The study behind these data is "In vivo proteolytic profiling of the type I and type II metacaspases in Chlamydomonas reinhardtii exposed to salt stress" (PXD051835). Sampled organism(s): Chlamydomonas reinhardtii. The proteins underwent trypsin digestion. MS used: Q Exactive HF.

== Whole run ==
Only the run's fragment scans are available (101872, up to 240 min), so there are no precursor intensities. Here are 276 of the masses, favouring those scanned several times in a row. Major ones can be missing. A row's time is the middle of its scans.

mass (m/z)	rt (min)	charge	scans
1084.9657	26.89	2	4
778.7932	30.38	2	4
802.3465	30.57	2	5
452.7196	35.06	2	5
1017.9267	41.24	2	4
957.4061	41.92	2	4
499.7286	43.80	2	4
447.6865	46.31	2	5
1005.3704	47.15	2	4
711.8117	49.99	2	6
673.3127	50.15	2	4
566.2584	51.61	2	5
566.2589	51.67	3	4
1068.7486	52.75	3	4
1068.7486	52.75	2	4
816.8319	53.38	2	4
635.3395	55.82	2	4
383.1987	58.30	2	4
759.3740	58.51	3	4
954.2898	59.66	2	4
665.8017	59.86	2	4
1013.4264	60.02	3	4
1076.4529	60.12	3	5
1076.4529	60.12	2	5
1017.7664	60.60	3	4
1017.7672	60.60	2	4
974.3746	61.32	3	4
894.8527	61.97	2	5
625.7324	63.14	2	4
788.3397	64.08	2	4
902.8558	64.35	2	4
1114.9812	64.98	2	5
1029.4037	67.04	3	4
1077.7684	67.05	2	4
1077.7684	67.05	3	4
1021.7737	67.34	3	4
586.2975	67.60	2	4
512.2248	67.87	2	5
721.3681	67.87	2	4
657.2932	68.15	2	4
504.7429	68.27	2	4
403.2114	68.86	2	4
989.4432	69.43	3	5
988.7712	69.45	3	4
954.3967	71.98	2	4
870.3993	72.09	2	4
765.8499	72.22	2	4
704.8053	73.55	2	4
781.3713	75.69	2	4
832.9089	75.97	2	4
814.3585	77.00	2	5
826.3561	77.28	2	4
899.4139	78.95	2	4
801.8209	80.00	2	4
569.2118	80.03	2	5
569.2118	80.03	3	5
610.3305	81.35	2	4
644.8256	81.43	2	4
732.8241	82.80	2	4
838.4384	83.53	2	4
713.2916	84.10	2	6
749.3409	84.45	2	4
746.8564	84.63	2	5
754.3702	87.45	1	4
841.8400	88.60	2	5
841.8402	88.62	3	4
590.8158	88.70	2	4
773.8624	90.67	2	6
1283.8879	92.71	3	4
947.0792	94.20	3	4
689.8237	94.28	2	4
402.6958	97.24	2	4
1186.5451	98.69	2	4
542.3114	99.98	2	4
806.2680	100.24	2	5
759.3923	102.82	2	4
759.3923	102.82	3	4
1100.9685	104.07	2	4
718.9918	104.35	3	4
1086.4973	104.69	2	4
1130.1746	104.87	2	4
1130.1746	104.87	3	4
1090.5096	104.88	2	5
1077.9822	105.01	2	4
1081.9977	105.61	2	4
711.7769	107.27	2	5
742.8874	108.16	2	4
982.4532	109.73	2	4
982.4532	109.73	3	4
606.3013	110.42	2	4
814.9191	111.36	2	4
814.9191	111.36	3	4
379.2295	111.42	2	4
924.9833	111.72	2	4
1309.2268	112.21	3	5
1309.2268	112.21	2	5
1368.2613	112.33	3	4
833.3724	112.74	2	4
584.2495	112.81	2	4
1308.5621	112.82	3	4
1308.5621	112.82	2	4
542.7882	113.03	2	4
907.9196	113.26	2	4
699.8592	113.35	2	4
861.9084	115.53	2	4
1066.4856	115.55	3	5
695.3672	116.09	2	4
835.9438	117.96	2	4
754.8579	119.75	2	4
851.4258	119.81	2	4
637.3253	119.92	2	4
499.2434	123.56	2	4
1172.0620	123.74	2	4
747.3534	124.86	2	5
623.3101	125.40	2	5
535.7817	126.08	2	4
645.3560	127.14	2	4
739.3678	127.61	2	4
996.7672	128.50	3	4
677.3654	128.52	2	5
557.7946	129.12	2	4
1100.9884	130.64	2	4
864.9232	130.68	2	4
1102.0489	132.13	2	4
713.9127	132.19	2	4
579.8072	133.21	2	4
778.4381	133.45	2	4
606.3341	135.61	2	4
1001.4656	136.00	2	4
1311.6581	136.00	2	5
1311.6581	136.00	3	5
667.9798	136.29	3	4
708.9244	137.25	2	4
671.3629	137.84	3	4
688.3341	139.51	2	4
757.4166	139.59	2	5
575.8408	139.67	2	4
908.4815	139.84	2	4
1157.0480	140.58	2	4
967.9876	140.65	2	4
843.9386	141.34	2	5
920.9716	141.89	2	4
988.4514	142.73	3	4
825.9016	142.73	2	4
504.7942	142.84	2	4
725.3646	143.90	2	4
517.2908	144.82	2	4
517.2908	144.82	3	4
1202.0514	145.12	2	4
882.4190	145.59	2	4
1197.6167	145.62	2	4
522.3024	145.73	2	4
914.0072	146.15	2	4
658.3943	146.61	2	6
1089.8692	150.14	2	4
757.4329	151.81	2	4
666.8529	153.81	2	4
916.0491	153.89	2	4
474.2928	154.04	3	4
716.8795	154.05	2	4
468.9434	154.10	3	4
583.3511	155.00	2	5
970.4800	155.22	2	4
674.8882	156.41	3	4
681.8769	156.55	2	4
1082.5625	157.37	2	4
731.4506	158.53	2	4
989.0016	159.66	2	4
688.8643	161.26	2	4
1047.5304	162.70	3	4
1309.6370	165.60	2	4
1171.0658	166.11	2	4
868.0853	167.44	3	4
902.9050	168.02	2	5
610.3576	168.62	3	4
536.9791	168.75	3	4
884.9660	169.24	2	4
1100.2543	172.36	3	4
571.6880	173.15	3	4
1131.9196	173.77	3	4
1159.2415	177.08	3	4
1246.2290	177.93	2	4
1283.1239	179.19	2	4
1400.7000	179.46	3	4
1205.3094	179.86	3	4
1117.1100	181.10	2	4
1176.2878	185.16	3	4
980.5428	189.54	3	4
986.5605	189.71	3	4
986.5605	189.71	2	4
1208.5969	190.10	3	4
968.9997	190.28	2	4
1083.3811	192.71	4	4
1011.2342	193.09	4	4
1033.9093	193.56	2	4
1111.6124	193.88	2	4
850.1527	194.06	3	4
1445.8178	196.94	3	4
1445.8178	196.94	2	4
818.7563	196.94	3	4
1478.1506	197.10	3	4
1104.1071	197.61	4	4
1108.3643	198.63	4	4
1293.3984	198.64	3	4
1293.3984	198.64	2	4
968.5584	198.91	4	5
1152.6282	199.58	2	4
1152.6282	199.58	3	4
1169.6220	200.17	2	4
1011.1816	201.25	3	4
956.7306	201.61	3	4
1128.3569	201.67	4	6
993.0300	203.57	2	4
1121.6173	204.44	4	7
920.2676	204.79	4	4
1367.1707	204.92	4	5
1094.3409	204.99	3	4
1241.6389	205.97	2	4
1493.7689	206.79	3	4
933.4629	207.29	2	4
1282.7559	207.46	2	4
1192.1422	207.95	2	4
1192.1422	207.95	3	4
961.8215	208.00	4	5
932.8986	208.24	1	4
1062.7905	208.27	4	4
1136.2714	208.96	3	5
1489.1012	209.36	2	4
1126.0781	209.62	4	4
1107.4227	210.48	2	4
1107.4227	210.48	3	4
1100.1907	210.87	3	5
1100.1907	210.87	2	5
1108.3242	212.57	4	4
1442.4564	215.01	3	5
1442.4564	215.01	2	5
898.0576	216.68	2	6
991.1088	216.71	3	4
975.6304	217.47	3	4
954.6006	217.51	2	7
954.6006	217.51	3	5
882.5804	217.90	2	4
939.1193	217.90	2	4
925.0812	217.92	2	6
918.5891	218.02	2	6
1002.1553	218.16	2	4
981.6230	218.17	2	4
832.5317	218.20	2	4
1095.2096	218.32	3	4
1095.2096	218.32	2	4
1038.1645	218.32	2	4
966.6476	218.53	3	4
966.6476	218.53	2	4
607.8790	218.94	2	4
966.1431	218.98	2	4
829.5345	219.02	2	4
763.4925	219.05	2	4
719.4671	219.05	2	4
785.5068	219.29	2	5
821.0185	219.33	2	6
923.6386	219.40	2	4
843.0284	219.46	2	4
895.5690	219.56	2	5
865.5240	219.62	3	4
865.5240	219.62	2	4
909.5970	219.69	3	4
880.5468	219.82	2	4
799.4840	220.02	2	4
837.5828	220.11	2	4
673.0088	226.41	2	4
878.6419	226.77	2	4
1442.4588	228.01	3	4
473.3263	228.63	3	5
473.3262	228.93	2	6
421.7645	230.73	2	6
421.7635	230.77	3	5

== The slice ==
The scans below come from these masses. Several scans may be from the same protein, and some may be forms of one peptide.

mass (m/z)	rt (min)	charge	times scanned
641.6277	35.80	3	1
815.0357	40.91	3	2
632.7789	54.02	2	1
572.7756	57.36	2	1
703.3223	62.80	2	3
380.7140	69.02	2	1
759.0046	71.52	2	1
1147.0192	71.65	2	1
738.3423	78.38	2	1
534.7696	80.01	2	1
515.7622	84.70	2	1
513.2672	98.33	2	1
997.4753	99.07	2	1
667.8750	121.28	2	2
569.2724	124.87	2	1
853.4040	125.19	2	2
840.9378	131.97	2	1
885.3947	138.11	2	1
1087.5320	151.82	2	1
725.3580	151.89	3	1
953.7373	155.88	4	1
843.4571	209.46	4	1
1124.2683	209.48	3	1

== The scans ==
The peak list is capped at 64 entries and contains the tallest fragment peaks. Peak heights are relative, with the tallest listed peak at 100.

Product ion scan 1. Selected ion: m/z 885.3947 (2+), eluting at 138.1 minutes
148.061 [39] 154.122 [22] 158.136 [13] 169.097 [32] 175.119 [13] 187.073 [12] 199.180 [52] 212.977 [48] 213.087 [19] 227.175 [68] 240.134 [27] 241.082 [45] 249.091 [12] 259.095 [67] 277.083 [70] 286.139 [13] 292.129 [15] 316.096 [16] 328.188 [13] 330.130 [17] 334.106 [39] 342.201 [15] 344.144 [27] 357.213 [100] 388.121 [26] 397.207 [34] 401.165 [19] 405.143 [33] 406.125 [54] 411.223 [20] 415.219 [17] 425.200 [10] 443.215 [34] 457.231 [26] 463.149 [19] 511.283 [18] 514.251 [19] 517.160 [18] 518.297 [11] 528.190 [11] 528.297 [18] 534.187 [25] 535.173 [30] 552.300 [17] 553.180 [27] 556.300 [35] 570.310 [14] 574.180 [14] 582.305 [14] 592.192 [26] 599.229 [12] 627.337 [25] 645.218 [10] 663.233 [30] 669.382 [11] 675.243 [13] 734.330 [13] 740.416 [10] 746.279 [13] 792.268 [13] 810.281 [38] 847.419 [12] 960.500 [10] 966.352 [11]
Fragment matches: y1 +E (148.061) | y4 +M[+15.9949]EE (553.180) | y7 +AGE (810.281) | b2 +LL (227.175) | b5 +LDD (570.310) | b6 +V (669.382) | b7 +A (740.416) | b9 +GY (960.500) | y2-H2O (259.095) | y4-H2O (535.173) | y6-CH4SO (675.243) | y7-CH4SO (746.279) | y7-H2O (792.268) | b5-H2O (552.300) | a2 (199.180) | internal DVA (286.139) | internal AGY (292.129) | internal GEM[+15.9949]-H2O (316.096) | internal DDV (330.130) | internal GEM[+15.9949] (334.106) | internal LLD (342.201) | internal LDD (344.144) | internal DDVA (401.165) | internal AGEM[+15.9949] (405.143) | internal EM[+15.9949]E (406.125) | internal LDDV (443.215) | internal LLDD (457.231) | internal GEM[+15.9949]E (463.149)
Peptide: LLLDDVAGYAGEM[+15.9949]EEE, very likely, 90%

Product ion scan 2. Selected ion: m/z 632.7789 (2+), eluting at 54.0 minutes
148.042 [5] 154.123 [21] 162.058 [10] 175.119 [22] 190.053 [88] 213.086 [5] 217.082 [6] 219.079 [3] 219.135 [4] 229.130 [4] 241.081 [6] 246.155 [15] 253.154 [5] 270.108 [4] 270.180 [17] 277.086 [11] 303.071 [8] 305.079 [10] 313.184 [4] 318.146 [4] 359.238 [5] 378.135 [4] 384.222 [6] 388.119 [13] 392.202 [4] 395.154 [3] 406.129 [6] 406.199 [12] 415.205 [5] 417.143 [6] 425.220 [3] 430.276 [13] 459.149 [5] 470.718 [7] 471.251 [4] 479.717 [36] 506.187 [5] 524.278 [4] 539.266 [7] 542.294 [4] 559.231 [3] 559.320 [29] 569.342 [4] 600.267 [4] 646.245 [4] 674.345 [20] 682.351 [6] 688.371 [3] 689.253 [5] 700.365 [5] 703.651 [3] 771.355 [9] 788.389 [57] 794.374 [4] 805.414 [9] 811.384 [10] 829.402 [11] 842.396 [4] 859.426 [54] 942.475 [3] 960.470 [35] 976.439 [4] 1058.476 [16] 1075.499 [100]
Fragment matches: y1 +R (175.119) | y2 +A (246.155) | y3 +L (359.238) | y4 +A (430.276) | y5 +E (559.320) | y6 +D (674.345) | y7 +N (788.389) | y8 +A (859.426) | y9 +T (960.470) | y10 +D (1075.499) | b1 +[+42.0106]-M[+15.9949] (190.053) | b2 +D (305.079) | b3 +T (406.129) | y2-NH3 (229.130) | y5-NH3 (542.294) | y7-NH3 (771.355) | y8-NH3 (842.396) | y10-NH3 (1058.476) | b2-CH4SO (241.081) | b3-H2O (388.119) | b4-H2O (459.149) | a1 (162.058) | a2 (277.086) | a3 (378.135) | internal DT (217.082)
Peptide: [+42.0106]-M[+15.9949]DTANDEALAR, near certain, 99%

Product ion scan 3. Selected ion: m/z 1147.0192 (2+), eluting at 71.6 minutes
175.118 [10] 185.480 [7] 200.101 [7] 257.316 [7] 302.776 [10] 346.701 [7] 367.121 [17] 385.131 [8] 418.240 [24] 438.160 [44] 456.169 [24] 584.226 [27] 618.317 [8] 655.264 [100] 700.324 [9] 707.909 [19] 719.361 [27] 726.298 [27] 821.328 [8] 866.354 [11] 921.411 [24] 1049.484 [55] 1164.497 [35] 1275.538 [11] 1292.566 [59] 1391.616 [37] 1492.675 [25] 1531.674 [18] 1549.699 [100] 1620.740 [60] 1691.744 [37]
Fragment matches: y1 +R (175.118) | y4 +SGV (418.240) | y6 +AE (618.317) | y7 +T (719.361) | y9 +SD (921.411) | y11 +GA (1049.484) | y12 +D (1164.497) | y13 +Q (1292.566) | y14 +V (1391.616) | y15 +T (1492.675) | y16 +G (1549.699) | y17 +A (1620.740) | y18 +A (1691.744) | b2 +QA (200.101) | y13-NH3 (1275.538) | y16-H2O (1531.674) | b4-NH3 (385.131) | b5-NH3 (456.169) | b6-NH3 (584.226) | b7-NH3 (655.264) | b8-NH3 (726.298)
Peptide: QADSAQAAGTVQDGASDTAESGVR picked at isotope +1, very likely, 90%; or Q[+0.9840]ADSAQAAGTVQDGASDTAESGVR, long shot, 10%
Deamidation and a 13C precursor both add about 1 Da.

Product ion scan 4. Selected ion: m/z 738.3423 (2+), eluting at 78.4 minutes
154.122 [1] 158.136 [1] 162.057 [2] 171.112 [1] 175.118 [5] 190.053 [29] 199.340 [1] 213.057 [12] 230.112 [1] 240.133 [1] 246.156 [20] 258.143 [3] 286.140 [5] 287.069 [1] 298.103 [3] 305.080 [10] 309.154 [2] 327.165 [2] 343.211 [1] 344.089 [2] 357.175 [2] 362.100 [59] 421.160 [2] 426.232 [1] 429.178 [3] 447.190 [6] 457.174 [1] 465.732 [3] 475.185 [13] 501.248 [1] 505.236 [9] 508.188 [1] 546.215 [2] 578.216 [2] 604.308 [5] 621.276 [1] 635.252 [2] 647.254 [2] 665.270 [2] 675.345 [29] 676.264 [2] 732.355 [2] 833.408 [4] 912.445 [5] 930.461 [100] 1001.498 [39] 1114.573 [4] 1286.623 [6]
Fragment matches: y1 +R (175.118) | y2 +A (246.156) | y5 +GSD (505.236) | y6 +V (604.308) | y7 +Q (732.355) | y8 +T (833.408) | y9 +P (930.461) | y9++ (465.732) | y10 +A (1001.498) | y10++ (501.248) | y11 +L (1114.573) | y13 +DG (1286.623) | b1 +[+42.0106]-M[+15.9949] (190.053) | b2 +D (305.080) | b3 +G (362.100) | b4 +L (475.185) | b5 +A (546.215) | y9-H2O (912.445) | b2-H2O (287.069) | b3-CH4SO (298.103) | b3-H2O (344.089) | b4-H2O (457.174) | a1 (162.057) | a4 (447.190) | internal GL (171.112) | internal TQ (230.112) | internal DGL (286.140) | internal PTQ-H2O (309.154) | internal PTQ (327.165) | internal DGLA (357.175) | internal PTQV (426.232)
Peptide: [+42.0106]-M[+15.9949]DGLAPTQVGSDAR, near certain, 99%

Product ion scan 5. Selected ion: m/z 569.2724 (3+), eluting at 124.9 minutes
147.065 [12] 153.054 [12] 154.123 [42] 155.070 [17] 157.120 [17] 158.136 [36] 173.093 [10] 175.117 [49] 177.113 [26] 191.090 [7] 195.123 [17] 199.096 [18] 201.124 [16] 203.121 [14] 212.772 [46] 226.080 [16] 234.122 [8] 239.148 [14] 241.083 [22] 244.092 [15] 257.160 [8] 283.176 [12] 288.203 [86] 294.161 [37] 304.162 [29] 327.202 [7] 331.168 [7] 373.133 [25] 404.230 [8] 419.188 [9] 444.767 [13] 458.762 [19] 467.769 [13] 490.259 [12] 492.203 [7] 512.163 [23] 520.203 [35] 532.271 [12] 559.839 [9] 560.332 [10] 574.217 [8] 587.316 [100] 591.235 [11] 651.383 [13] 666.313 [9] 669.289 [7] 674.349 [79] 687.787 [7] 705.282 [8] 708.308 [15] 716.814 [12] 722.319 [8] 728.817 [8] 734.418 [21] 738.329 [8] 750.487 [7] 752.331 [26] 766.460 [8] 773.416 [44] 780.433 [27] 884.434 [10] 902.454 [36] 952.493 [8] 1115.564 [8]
Fragment matches: y1 +R (175.117) | y2 +L (288.203) | y4 +SD (490.259) | y5 +P (587.316) | y5++ (294.161) | y6 +S (674.349) | y7 +V (773.416) | y8 +E (902.454) | y11 +GGV (1115.564) | b3 +[+42.0106]-SEN (373.133) | b4 +F (520.203) | b5 +A (591.235) | b7 +GG (705.282) | y8-H2O (884.434) | b2-H2O (241.083) | b5-NH3 (574.217) | internal EN-H2O (226.080) | internal EN (244.092)
Peptide: [+42.0106]-SENFAGGVEVSPSDLR, near certain, 99%

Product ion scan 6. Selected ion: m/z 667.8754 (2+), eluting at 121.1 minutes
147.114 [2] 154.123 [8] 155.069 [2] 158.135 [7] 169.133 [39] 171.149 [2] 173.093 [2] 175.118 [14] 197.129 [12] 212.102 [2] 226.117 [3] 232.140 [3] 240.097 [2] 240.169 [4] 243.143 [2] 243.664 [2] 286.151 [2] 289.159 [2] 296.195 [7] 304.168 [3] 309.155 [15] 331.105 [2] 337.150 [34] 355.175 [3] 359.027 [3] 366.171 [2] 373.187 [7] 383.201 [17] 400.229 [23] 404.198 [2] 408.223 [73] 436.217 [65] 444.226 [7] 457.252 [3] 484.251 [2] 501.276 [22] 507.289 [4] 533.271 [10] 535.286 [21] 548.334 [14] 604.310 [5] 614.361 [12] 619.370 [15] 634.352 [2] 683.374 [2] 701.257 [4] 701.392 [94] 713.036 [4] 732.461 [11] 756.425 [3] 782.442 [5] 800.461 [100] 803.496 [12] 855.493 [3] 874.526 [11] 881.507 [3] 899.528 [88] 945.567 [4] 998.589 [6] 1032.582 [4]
Fragment matches: y1 +R (175.118) | y3 +PQ (400.229) | y4 +T (501.276) | y5 +L (614.361) | y6 +S (701.392) | y7 +V (800.461) | y8 +V (899.528) | y9 +V (998.589) | y10++ +P (548.334) | b3 +[-17.0265]-QGA (240.097) | b4 +P (337.150) | b5 +V (436.217) | b6 +V (535.286) | b7 +V (634.352) | y2-NH3 (286.151) | y3-NH3 (383.201) | y4-NH3 (484.251) | y7-H2O (782.442) | a3 (212.102) | a4 (309.155) | a5 (408.223) | a6 (507.289) | internal PV-CO (169.133) | internal PV (197.129) | internal PQ (226.117) | internal PVV (296.195)
Peptide: [-17.0265]-QGAPVVVSLTPQR, near certain, 99%

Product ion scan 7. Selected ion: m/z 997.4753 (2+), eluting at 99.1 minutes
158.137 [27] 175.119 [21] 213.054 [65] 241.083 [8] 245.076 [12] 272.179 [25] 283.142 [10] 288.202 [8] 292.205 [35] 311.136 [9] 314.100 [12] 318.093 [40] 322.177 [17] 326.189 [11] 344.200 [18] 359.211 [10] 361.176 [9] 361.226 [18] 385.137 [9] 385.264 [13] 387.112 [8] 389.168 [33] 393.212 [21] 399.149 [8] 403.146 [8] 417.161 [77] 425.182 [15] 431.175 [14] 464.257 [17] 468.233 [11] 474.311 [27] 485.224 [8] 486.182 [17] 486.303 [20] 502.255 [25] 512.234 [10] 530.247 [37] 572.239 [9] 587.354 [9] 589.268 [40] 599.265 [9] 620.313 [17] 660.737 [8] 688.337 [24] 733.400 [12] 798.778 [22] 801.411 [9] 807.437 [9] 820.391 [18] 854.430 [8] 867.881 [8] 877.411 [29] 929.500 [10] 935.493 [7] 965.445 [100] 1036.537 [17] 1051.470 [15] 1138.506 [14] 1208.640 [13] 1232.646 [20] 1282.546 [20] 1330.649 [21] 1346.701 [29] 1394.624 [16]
Fragment matches: y1 +R (175.119) | y4 +PLT (486.303) | y5 +T (587.354) | y7 +GY (807.437) | y8 +Q (935.493) | y9 +T (1036.537) | y11 +PV (1232.646) | y13 +GG (1346.701) | b2 +[+42.0106]-SD (245.076) | b4 +SA (403.146) | y6-NH3 (733.400) | b3-H2O (314.100) | b4-H2O (385.137) | b5-H2O (486.182)
Peptide: [+42.0106]-SDSATGSGGPVTQGYTPLTR, near certain, 99%

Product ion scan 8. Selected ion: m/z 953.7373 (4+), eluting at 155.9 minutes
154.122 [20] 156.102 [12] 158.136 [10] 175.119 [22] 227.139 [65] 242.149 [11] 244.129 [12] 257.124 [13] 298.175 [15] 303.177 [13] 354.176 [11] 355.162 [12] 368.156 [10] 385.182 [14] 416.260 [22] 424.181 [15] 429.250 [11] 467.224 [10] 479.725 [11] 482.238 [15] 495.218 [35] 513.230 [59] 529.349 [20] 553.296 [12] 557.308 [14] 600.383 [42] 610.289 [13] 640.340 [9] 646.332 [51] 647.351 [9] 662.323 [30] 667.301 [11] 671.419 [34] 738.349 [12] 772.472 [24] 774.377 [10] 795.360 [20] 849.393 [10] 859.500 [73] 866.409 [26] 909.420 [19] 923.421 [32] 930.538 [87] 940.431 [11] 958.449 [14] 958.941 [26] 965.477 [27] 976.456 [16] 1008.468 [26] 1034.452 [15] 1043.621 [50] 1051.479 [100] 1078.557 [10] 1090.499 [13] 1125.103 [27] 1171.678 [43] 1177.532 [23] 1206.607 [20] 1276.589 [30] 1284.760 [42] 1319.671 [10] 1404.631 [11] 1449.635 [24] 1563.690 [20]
Fragment matches: y1 +R (175.119) | y2 +Q (303.177) | y3 +L (416.260) | y4 +L (529.349) | y5 +A (600.383) | y6 +A (671.419) | y7 +T (772.472) | y8 +S (859.500) | y9 +A (930.538) | y10 +L (1043.621) | y11 +Q (1171.678) | y12 +L (1284.760) | b6 (513.230) | b7 +P (610.289) | b10 +PSE (923.421) | b11 +Q (1051.479) | b15 (1563.690) | b5-H2O (424.181) | b6-H2O (495.218) | b11-NH3 (1034.452) | internal LQ (242.149) | internal TAA (244.129) | internal QQ (257.124) | internal QQP (354.176) | internal QQQ (385.182) | internal QQQP (482.238) | internal PPSEQQ (667.301) | internal PQQQQQ (738.349)
Peptide: EASPGAPPSEQQQQQPQQQQQQVLQLASTAALLQR, near certain, 99%

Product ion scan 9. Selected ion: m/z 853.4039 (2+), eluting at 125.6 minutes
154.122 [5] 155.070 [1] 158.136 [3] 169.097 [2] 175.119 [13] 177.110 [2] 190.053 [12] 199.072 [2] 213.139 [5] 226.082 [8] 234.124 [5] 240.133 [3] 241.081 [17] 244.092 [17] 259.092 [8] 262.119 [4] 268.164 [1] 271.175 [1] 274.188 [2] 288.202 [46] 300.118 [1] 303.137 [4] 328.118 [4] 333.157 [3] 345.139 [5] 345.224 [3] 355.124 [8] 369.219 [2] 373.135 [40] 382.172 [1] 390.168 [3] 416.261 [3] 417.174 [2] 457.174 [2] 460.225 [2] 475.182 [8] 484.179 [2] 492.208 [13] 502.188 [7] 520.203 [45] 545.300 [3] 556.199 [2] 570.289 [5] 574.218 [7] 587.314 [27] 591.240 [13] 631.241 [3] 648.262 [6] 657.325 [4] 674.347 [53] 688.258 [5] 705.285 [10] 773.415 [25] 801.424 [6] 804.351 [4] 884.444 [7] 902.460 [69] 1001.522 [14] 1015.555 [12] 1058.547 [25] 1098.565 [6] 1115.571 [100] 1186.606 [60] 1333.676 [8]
Same neutral mass as scan 5, in a different charge state. Recurring here: that scan's b7, y1, y2, y5, y6, y7, y8 and y11.
Fragment matches: y1 +R (175.119) | y2 +L (288.202) | y5 +PSD (587.314) | y6 +S (674.347) | y7 +V (773.415) | y8 +E (902.460) | y9 +V (1001.522) | y10 +G (1058.547) | y11 +G (1115.571) | y12 +A (1186.606) | y13 +F (1333.676) | b2 +[+42.0106]-SE (259.092) | b3 +N (373.135) | b4 +F (520.203) | b5 +A (591.240) | b6 +G (648.262) | b7 +G (705.285) | b8 +V (804.351) | y2-NH3 (271.175) | y5-NH3 (570.289) | y6-NH3 (657.325) | y8-H2O (884.444) | b2-H2O (241.081) | b3-H2O (355.124) | b4-H2O (502.188) | b5-NH3 (574.218) | b6-NH3 (631.241) | b7-NH3 (688.258) | a3 (345.139) | a4 (492.208) | internal EN-H2O (226.082) | internal NF-CO (234.124) | internal EN (244.092) | internal NF (262.119) | internal PSD (300.118) | internal NFA (333.157)
Peptide: [+42.0106]-SENFAGGVEVSPSDLR, near certain, 99%

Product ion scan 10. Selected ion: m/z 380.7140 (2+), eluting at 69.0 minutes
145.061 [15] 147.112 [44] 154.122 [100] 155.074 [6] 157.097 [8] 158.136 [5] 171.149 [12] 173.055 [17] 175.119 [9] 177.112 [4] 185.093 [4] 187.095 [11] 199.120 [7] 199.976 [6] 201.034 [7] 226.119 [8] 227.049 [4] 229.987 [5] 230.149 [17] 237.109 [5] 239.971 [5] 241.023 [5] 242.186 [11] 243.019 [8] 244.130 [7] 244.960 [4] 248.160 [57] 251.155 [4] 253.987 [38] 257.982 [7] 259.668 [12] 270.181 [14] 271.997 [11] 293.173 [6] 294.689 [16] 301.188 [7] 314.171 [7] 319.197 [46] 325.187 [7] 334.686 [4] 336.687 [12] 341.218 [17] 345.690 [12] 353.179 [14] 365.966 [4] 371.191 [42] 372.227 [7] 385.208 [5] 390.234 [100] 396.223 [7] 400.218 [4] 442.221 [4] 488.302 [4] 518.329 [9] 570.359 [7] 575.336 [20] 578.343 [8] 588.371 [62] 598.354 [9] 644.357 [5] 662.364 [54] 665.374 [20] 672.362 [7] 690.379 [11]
Fragment matches: y1 +K (147.112) | y2 +T (248.160) | y3 +A (319.197) | y4 +A (390.234) | b4 (371.191) | y2-H2O (230.149) | y3-H2O (301.188) | y4-H2O (372.227) | b4-H2O (353.179) | a3 (244.130)
Peptide: EAAVAATK, toss-up, 50%

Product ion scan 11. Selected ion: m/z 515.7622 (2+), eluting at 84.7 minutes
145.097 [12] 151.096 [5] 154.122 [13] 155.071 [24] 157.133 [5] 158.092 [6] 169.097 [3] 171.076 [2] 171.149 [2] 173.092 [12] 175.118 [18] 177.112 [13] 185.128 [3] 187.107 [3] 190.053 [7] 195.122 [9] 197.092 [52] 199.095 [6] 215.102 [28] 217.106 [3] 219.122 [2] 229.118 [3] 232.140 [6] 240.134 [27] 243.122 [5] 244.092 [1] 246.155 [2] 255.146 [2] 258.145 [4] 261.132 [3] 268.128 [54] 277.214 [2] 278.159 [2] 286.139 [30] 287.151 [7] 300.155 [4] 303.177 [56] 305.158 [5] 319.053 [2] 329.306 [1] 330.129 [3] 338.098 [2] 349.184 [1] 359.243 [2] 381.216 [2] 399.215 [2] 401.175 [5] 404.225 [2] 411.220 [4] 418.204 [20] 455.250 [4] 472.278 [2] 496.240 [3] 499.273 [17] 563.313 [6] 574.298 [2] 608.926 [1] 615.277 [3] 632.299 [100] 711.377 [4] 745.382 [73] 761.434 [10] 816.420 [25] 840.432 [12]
Fragment matches: y1 +R (175.118) | y2 +G (232.140) | y3 +A (303.177) | y4 +D (418.204) | y6 +DV (632.299) | y7 +L (745.382) | y8 +A (816.420) | b2 +[+42.0106]-AT (215.102) | b3 +A (286.139) | y1-NH3 (158.092) | y4-NH3 (401.175) | y6-NH3 (615.277) | b2-H2O (197.092) | b3-H2O (268.128) | b4-H2O (381.216) | b5-H2O (496.240) | a2 (187.107) | a3 (258.145) | internal TA-CO (145.097) | internal AL-CO (157.133) | internal TA (173.092) | internal AL (185.128) | internal LD (229.118) | internal DAG (244.092) | internal ALD (300.155) | internal DVD (330.129)
Peptide: [+42.0106]-ATALDVDAGR, near certain, 99%

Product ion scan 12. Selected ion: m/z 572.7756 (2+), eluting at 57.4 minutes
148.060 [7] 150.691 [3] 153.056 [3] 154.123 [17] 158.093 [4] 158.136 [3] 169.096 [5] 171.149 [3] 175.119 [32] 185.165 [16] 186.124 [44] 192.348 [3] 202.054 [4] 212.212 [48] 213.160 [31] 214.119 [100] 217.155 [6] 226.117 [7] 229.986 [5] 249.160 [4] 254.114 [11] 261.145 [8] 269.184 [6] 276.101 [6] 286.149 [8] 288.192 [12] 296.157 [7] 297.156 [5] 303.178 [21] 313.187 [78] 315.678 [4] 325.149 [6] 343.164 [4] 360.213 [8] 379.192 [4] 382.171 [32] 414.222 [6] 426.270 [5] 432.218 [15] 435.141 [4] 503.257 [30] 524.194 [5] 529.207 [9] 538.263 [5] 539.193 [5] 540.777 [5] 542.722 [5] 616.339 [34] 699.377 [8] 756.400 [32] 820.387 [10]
Fragment matches: y1 +R (175.119) | y2 +Q (303.178) | y3 +E (432.218) | y4 +A (503.257) | y5 +L (616.339) | y7 +GM[+15.9949] (820.387) | b3 +[-17.0265]-QAA (254.114) | b4 +A (325.149) | b5 +G (382.171) | b6 +M[+15.9949] (529.207) | y1-NH3 (158.093) | y2-NH3 (286.149) | y6-CH4SO (699.377) | y7-CH4SO (756.400) | a3 (226.117) | a4 (297.156) | precursor-CH4SO++ (540.777) | internal AAA (214.119) | internal AGM[+15.9949] (276.101)
Peptide: [-17.0265]-QAAAGM[+15.9949]LAEQR, near certain, 99%

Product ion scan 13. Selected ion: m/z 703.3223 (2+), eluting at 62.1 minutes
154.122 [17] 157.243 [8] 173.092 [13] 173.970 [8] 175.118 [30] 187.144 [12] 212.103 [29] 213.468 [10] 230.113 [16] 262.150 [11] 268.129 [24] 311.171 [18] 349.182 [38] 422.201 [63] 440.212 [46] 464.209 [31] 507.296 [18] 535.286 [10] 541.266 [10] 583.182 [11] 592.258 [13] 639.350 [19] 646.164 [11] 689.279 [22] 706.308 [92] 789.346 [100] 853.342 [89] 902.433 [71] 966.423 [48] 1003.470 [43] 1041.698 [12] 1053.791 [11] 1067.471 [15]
Fragment matches: y1 +R (175.118) | y2 +S (262.150) | y3 +S (349.182) | y4 +D (464.209) | y6 +NQ (706.308) | y7 +M[+15.9949] (853.342) | y8 +L (966.423) | y9 +T (1067.471) | b3 +[-17.0265]-QVG (268.129) | b5 +AT (440.212) | y6-NH3 (689.279) | y7-CH4SO (789.346) | y8-CH4SO (902.433) | y9-CH4SO (1003.470) | b5-H2O (422.201) | b6-H2O (535.286) | internal AT (173.092) | internal GAT-H2O (212.103) | internal GAT (230.113)
Peptide: [-17.0265]-QVGATLM[+15.9949]NQDSSR, near certain, 99%

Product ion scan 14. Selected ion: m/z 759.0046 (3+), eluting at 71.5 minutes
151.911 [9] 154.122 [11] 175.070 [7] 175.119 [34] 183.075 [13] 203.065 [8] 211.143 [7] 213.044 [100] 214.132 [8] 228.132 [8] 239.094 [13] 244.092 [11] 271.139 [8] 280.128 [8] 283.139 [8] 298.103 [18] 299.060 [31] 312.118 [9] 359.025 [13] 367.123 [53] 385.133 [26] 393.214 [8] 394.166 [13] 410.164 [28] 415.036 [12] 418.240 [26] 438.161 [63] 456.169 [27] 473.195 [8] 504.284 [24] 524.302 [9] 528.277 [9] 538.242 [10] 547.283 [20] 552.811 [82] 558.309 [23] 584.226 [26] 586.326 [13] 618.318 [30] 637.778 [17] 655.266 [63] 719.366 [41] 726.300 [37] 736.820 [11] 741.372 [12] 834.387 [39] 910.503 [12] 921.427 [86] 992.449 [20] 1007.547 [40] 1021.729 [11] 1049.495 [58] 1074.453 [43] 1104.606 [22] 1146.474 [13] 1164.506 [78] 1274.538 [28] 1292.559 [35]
Fragment matches: y1 +R (175.119) | y4 +SGV (418.240) | y5 +E (547.283) | y6 +A (618.318) | y7 +T (719.366) | y8 +D (834.387) | y9 +S (921.427) | y10 +A (992.449) | y11 +G (1049.495) | y12 +D (1164.506) | y13 +Q (1292.559) | b2 +[-17.0265]-QA (183.075) | b3 +D (298.103) | b4 +S (385.133) | b5 +A (456.169) | b6 +Q (584.226) | b7 +A (655.266) | b8 +A (726.300) | y13-H2O (1274.538) | y13-H2O++ (637.778) | b4-H2O (367.123) | b5-H2O (438.161) | internal DS-CO (175.070) | internal DS (203.065) | internal VQ (228.132) | internal QD (244.092) | internal AQA (271.139)
Peptide: [-17.0265]-QADSAQAAGTVQDGASDTAESGVR, near certain, 99%

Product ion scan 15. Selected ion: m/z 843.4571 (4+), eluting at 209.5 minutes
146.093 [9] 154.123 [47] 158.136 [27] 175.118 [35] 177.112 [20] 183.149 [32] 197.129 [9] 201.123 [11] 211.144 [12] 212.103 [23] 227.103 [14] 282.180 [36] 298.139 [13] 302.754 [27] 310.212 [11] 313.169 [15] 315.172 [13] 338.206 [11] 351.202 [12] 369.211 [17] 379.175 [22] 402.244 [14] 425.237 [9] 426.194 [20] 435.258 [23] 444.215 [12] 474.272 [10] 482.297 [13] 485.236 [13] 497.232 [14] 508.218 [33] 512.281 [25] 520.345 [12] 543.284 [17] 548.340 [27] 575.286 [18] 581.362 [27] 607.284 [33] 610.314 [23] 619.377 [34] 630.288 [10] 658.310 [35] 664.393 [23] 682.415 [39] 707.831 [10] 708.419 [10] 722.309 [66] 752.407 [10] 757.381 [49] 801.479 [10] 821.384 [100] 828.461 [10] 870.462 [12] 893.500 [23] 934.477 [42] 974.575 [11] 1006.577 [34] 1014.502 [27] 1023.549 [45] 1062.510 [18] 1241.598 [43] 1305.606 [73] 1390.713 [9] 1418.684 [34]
Fragment matches: y1 +R (175.118) | y3 +GM[+15.9949] (379.175) | y4 +E (508.218) | y5 +V (607.284) | y6 +D (722.309) | y7 +V (821.384) | y9 +QI (1062.510) | y12 +GGE (1305.606) | y13 +L (1418.684) | y19++ (1014.502) | b3 +[-17.0265]-QLI (338.206) | b4 +P (435.258) | b5 +L (548.340) | b6 +A (619.377) | y4-CH4SO (444.215) | y5-CH4SO (543.284) | y6-CH4SO (658.310) | y8-CH4SO (870.462) | y14-H2O++ (757.381) | b8-H2O (801.479) | a2 (197.129) | a3 (310.212) | a5 (520.345) | internal IP-CO (183.149) | internal SL (201.123) | internal IP (211.144) | internal PN (212.103) | internal PE (227.103) | internal PLA (282.180) | internal PEA (298.139) | internal PLAS (369.211) | internal PEAQ (426.194) | internal PLASL (482.297) | internal PEAQA (497.232) | internal PLASLV (581.362) | internal PEAQAL (610.314)
Peptide: [-17.0265]-QLIPLASLVTPNLPEAQALLGGEQIVDVEGM[+15.9949]R, very likely, 90%

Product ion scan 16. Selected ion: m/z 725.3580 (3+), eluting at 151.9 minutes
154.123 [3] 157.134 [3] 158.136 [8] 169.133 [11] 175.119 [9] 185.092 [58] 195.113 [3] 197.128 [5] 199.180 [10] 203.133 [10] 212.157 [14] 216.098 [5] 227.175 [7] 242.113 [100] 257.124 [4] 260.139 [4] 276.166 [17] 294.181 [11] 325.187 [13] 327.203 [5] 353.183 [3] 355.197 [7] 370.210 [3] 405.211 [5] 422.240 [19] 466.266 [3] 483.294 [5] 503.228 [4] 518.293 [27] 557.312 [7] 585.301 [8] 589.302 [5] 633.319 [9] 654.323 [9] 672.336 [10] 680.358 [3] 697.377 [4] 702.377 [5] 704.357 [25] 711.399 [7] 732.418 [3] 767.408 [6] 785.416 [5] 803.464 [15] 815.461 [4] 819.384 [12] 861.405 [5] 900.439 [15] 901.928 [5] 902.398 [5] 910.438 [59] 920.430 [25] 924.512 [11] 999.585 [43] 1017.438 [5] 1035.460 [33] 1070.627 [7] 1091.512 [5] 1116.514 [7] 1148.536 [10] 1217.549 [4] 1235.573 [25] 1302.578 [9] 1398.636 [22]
Fragment matches: y1 +R (175.119) | y2 +T (276.166) | y3 +E (405.211) | y4 +L (518.293) | y5 +D (633.319) | y6 +A (704.357) | y7 +D (819.384) | y8 +T (920.430) | y9 +D (1035.460) | y10 +I (1148.536) | y11 +S (1235.573) | y12 +Y (1398.636) | y16++ (910.438) | b2 +[+42.0106]-AA (185.092) | b3 +G (242.113) | b4 +L (355.197) | y9-H2O (1017.438) | y16-NH3++ (901.928) | a4 (327.203) | internal PV-CO (169.133) | internal PP (195.113) | internal PV (197.128) | internal PPV (294.181) | internal PVQ (325.187) | internal PPVQ (422.240) | internal PPVQY (585.301) | internal PPVQYS (672.336)
Peptide: [+42.0106]-AAGLPPVQYSIDTDADLETR, near certain, 99%

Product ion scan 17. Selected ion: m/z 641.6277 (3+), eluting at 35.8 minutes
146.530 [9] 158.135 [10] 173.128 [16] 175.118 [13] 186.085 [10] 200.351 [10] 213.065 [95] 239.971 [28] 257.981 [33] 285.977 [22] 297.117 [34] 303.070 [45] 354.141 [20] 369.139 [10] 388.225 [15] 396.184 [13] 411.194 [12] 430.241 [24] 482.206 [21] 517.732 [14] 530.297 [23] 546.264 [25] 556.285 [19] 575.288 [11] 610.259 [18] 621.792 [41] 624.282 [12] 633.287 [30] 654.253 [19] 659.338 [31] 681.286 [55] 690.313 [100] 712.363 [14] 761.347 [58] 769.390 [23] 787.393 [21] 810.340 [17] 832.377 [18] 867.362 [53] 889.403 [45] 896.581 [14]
Fragment matches: y1 +R (175.118) | y5 (546.264) | y6 +S (633.287) | y7 +G (690.313) | y8 +A (761.347) | y9 +A (832.377) | y10 +G (889.403) | y15++ (621.792) | b3 +[-17.0265]-QGQ (297.117) | b4 +G (354.141) | b5 +Q (482.206) | b6 +Q (610.259) | b7 +A (681.286) | internal GQ (186.085) | internal PGAGAG (411.194)
Peptide: [-17.0265]-QGQGQQAPGAGAGAAGSGEQGR, near certain, 99%

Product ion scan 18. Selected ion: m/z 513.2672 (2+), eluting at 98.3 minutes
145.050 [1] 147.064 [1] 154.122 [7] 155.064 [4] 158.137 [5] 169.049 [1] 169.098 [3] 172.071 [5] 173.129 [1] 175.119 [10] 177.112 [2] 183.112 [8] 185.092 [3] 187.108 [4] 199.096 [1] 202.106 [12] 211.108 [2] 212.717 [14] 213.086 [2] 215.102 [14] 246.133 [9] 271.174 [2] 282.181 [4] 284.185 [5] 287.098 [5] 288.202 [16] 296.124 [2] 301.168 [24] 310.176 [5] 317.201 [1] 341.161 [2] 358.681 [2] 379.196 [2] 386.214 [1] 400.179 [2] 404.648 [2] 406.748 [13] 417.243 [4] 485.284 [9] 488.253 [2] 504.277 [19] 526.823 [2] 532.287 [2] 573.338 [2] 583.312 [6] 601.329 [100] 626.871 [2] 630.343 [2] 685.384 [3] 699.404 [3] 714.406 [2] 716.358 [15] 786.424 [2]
Fragment matches: y1 +R (175.119) | y2 +L (288.202) | y3 +E (417.243) | y4 +S (504.277) | y5 +P (601.329) | y5++ (301.168) | y6 +D (716.358) | y6++ (358.681) | b2 +[-17.0265]-QV (211.108) | b3 +V (310.176) | y2-NH3 (271.174) | y5-H2O (583.312) | a2 (183.112) | a3 (282.181) | internal PS (185.092) | internal VD-CO (187.108) | internal DP (213.086) | internal VD (215.102)
Peptide: [-17.0265]-QVVDPSELR, near certain, 99%

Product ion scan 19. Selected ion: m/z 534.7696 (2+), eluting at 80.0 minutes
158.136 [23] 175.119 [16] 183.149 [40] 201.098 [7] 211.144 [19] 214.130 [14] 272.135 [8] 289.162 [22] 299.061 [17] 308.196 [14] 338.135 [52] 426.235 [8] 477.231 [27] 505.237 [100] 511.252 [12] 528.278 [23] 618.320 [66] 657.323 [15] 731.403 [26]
Fragment matches: y1 +R (175.119) | y2 +N (289.162) | y4 +SE (505.237) | y5 +I (618.320) | y6 +L (731.403) | b3 +[-17.0265]-QEP (338.135) | y2-NH3 (272.135) | internal PL-CO (183.149) | internal PL (211.144)
Peptide: [-17.0265]-QEPLISENR, near certain, 99%

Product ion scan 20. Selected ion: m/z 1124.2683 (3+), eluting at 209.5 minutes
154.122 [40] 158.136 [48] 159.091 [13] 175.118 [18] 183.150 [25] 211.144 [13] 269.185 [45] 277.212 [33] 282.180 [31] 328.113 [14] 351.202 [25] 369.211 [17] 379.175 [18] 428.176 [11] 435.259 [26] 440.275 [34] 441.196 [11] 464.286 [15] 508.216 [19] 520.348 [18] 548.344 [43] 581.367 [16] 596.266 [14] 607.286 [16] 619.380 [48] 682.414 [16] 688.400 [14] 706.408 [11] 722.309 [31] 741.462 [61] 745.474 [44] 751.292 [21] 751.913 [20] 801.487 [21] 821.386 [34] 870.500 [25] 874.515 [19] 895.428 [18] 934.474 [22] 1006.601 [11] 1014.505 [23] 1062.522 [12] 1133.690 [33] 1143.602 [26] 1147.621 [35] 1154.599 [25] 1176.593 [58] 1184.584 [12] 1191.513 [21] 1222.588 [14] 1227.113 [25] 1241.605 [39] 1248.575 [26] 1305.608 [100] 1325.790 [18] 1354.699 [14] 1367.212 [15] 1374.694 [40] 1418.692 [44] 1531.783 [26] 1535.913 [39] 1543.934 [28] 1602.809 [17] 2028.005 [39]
Same neutral mass as scan 15, at another charge and at about the same time. Recurring here: scan 15's y4, y5, y6, y7, y9, y12, y13 and y19++.
Fragment matches: y1 +R (175.118) | y3 +GM[+15.9949] (379.175) | y4 +E (508.216) | y5 +V (607.286) | y6 +D (722.309) | y7 +V (821.386) | y9 +QI (1062.522) | y11 +GE (1248.575) | y12 +G (1305.608) | y13 +L (1418.692) | y14 +L (1531.783) | y15 +A (1602.809) | y19 (2028.005) | y19++ (1014.505) | y22++ +PNL (1176.593) | y23++ +T (1227.113) | b4 (435.259) | b5 +L (548.344) | b6 +A (619.380) | b7 +S (706.408) | y11-CH4SO (1184.584) | y12-CH4SO (1241.605) | y13-CH4SO (1354.699) | b7-H2O (688.400) | b8-H2O (801.487) | b13-H2O (1325.790) | a5 (520.348) | internal IP-CO (183.150) | internal IP (211.144) | internal PLA (282.180) | internal PLAS (369.211) | internal PLASLV (581.367)
Peptide: [-17.0265]-QLIPLASLVTPNLPEAQALLGGEQIVDVEGM[+15.9949]R, near certain, 99%

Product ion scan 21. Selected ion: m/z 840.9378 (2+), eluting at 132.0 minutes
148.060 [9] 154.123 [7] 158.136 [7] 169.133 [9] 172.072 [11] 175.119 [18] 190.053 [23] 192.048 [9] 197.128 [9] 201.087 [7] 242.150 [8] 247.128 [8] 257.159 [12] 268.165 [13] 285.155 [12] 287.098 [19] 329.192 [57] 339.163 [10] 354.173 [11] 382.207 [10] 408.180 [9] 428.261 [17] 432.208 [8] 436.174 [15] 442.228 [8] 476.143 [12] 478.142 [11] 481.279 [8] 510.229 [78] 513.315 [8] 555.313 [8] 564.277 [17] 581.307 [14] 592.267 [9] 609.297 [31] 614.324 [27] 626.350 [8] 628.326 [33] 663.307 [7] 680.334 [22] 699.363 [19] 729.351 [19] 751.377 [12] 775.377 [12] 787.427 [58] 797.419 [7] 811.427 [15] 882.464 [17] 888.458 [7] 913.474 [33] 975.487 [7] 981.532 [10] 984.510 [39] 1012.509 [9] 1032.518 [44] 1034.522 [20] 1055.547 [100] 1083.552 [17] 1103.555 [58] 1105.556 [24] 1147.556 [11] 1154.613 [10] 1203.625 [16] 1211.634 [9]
Fragment matches: y1 +R (175.119) | y3 +PG (329.192) | y4 +V (428.261) | y6 +GE (614.324) | y7 +D (729.351) | y9 +AL (913.474) | y10 +A (984.510) | y11 +A (1055.547) | y12 +V (1154.613) | y13 +G (1211.634) | b3-NH3 (339.163) | b5-NH3 (510.229) | b6-NH3 (609.297) | b7-NH3 (680.334) | b8-NH3 (751.377) | internal VP-CO (169.133) | internal NG (172.072) | internal VP (197.128) | internal VAA (242.150)
Peptide: QVQNGVAAALDGEVPGR, near certain, 99%

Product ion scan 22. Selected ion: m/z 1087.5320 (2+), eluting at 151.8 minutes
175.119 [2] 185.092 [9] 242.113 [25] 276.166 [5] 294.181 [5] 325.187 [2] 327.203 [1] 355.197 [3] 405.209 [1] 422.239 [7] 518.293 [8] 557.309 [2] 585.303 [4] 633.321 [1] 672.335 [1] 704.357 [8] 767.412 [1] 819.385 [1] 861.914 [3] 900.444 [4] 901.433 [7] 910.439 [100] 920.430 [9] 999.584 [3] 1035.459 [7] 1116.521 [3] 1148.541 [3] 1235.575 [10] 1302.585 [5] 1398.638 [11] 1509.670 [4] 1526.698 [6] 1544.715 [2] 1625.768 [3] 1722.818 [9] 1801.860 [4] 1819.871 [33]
The same neutral mass as scan 16, in a different charge state and at about the same time. The peaks in common include scan 16's y6, y7, y8, y9, y10, y11, y12 and y16++.
Fragment matches: y1 +R (175.119) | y2 +T (276.166) | y3 +E (405.209) | y4 +L (518.293) | y5 +D (633.321) | y6 +A (704.357) | y7 +D (819.385) | y8 +T (920.430) | y9 +D (1035.459) | y10 +I (1148.541) | y11 +S (1235.575) | y12 +Y (1398.638) | y13 +Q (1526.698) | y14 +V (1625.768) | y15 +P (1722.818) | y15++ (861.914) | y16 +P (1819.871) | y16++ (910.439) | b2 +[+42.0106]-AA (185.092) | b3 +G (242.113) | b4 +L (355.197) | y13-NH3 (1509.670) | y16-H2O (1801.860) | y16-H2O++ (901.433) | a4 (327.203) | internal PPV (294.181) | internal PVQ (325.187) | internal PPVQ (422.239) | internal PPVQY (585.303) | internal PPVQYS (672.335)
Peptide: [+42.0106]-AAGLPPVQYSIDTDADLETR, near certain, 99%

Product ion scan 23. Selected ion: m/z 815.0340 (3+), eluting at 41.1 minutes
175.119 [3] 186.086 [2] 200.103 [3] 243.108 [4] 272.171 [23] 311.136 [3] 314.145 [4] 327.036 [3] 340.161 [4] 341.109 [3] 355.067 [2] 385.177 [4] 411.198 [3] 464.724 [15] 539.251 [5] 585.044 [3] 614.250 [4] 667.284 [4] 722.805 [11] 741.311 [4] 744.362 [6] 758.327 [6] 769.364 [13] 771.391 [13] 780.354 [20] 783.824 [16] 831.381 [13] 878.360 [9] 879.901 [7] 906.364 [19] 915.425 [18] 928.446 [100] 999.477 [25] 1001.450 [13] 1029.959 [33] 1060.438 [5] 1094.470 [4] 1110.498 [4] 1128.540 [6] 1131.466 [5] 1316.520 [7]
Fragment matches: -
Peptide: not identified

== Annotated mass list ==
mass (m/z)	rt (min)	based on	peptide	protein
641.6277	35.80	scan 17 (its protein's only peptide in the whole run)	[-17.0265]-QGQGQQAPGAGAGAAGSGEQGR	Uncharacterized protein (A0A2K3DVC7) (rests on one peptide)
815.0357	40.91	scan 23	unlabelled	-
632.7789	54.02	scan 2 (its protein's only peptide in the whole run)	[+42.0106]-M[+15.9949]DTANDEALAR	MPN domain-containing protein (A0A2K3DXF9) (rests on one peptide)
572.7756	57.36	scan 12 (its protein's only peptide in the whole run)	[-17.0265]-QAAAGM[+15.9949]LAEQR	Uncharacterized protein (A0A2K3E2H0) (rests on one peptide)
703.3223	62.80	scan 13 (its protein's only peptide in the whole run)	[-17.0265]-QVGATLM[+15.9949]NQDSSR	FLA10 (rests on one peptide)
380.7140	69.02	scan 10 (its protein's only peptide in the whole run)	EAAVAATK (only a guess)	Endonuclease/exonuclease/phosphatase domain-containing protein (A0A2K3DJL9), if the peptide is right (rests on one peptide)
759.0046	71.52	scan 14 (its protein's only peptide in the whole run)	[-17.0265]-QADSAQAAGTVQDGASDTAESGVR	Uncharacterized protein (A0A2K3DAE2) (rests on one peptide)
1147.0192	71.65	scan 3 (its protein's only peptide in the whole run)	QADSAQAAGTVQDGASDTAESGVR picked at isotope +1	Uncharacterized protein (A0A2K3DAE2) (rests on one peptide)
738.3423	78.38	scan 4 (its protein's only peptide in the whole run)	[+42.0106]-M[+15.9949]DGLAPTQVGSDAR	Uncharacterized protein (A0A2K3CUP5) (rests on one peptide)
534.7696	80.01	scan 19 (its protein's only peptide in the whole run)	[-17.0265]-QEPLISENR	DAW1 (rests on one peptide)
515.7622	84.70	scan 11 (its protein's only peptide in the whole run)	[+42.0106]-ATALDVDAGR	Uncharacterized protein (A8JBG1) (rests on one peptide)
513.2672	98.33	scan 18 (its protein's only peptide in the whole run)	[-17.0265]-QVVDPSELR	USP domain-containing protein (A0A2K3D2Q9) (rests on one peptide)
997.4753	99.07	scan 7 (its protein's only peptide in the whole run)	[+42.0106]-SDSATGSGGPVTQGYTPLTR	Uncharacterized protein (A0A2K3DNE6) (rests on one peptide)
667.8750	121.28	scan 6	[-17.0265]-QGAPVVVSLTPQR	Nas2 N-terminal domain-containing protein (A0A2K3DUP6)
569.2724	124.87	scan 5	[+42.0106]-SENFAGGVEVSPSDLR	Uncharacterized protein (A8IWT7)
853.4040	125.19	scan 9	[+42.0106]-SENFAGGVEVSPSDLR	Uncharacterized protein (A8IWT7)
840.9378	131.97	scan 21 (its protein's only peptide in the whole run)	QVQNGVAAALDGEVPGR	Lipid-binding serum glycoprotein C-terminal domain-containing protein (A0A2K3DNW6) (rests on one peptide)
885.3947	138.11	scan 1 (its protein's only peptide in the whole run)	LLLDDVAGYAGEM[+15.9949]EEE	Uncharacterized protein (A8INC7) (rests on one peptide)
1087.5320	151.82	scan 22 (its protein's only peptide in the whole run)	[+42.0106]-AAGLPPVQYSIDTDADLETR	Dynein 16 kDa light chain, flagellar outer arm (Q39592) (rests on one peptide)
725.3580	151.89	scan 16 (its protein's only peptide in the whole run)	[+42.0106]-AAGLPPVQYSIDTDADLETR	Dynein 16 kDa light chain, flagellar outer arm (Q39592) (rests on one peptide)
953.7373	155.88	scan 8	EASPGAPPSEQQQQQPQQQQQQVLQLASTAALLQR	Nas2 N-terminal domain-containing protein (A0A2K3DUP6)
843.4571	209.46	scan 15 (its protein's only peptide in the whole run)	[-17.0265]-QLIPLASLVTPNLPEAQALLGGEQIVDVEGM[+15.9949]R	thiamine phosphate synthase (A0A2K3DGU0) (rests on one peptide)
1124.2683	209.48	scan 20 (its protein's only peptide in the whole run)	[-17.0265]-QLIPLASLVTPNLPEAQALLGGEQIVDVEGM[+15.9949]R	thiamine phosphate synthase (A0A2K3DGU0) (rests on one peptide)

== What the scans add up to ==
- Scans 6 and 8: 2 peptides of Nas2 N-terminal domain-containing protein (CHLRE_04g226950v5, A0A2K3DUP6). These scans cover residues 193-227 and 247-259 of its 273 residues.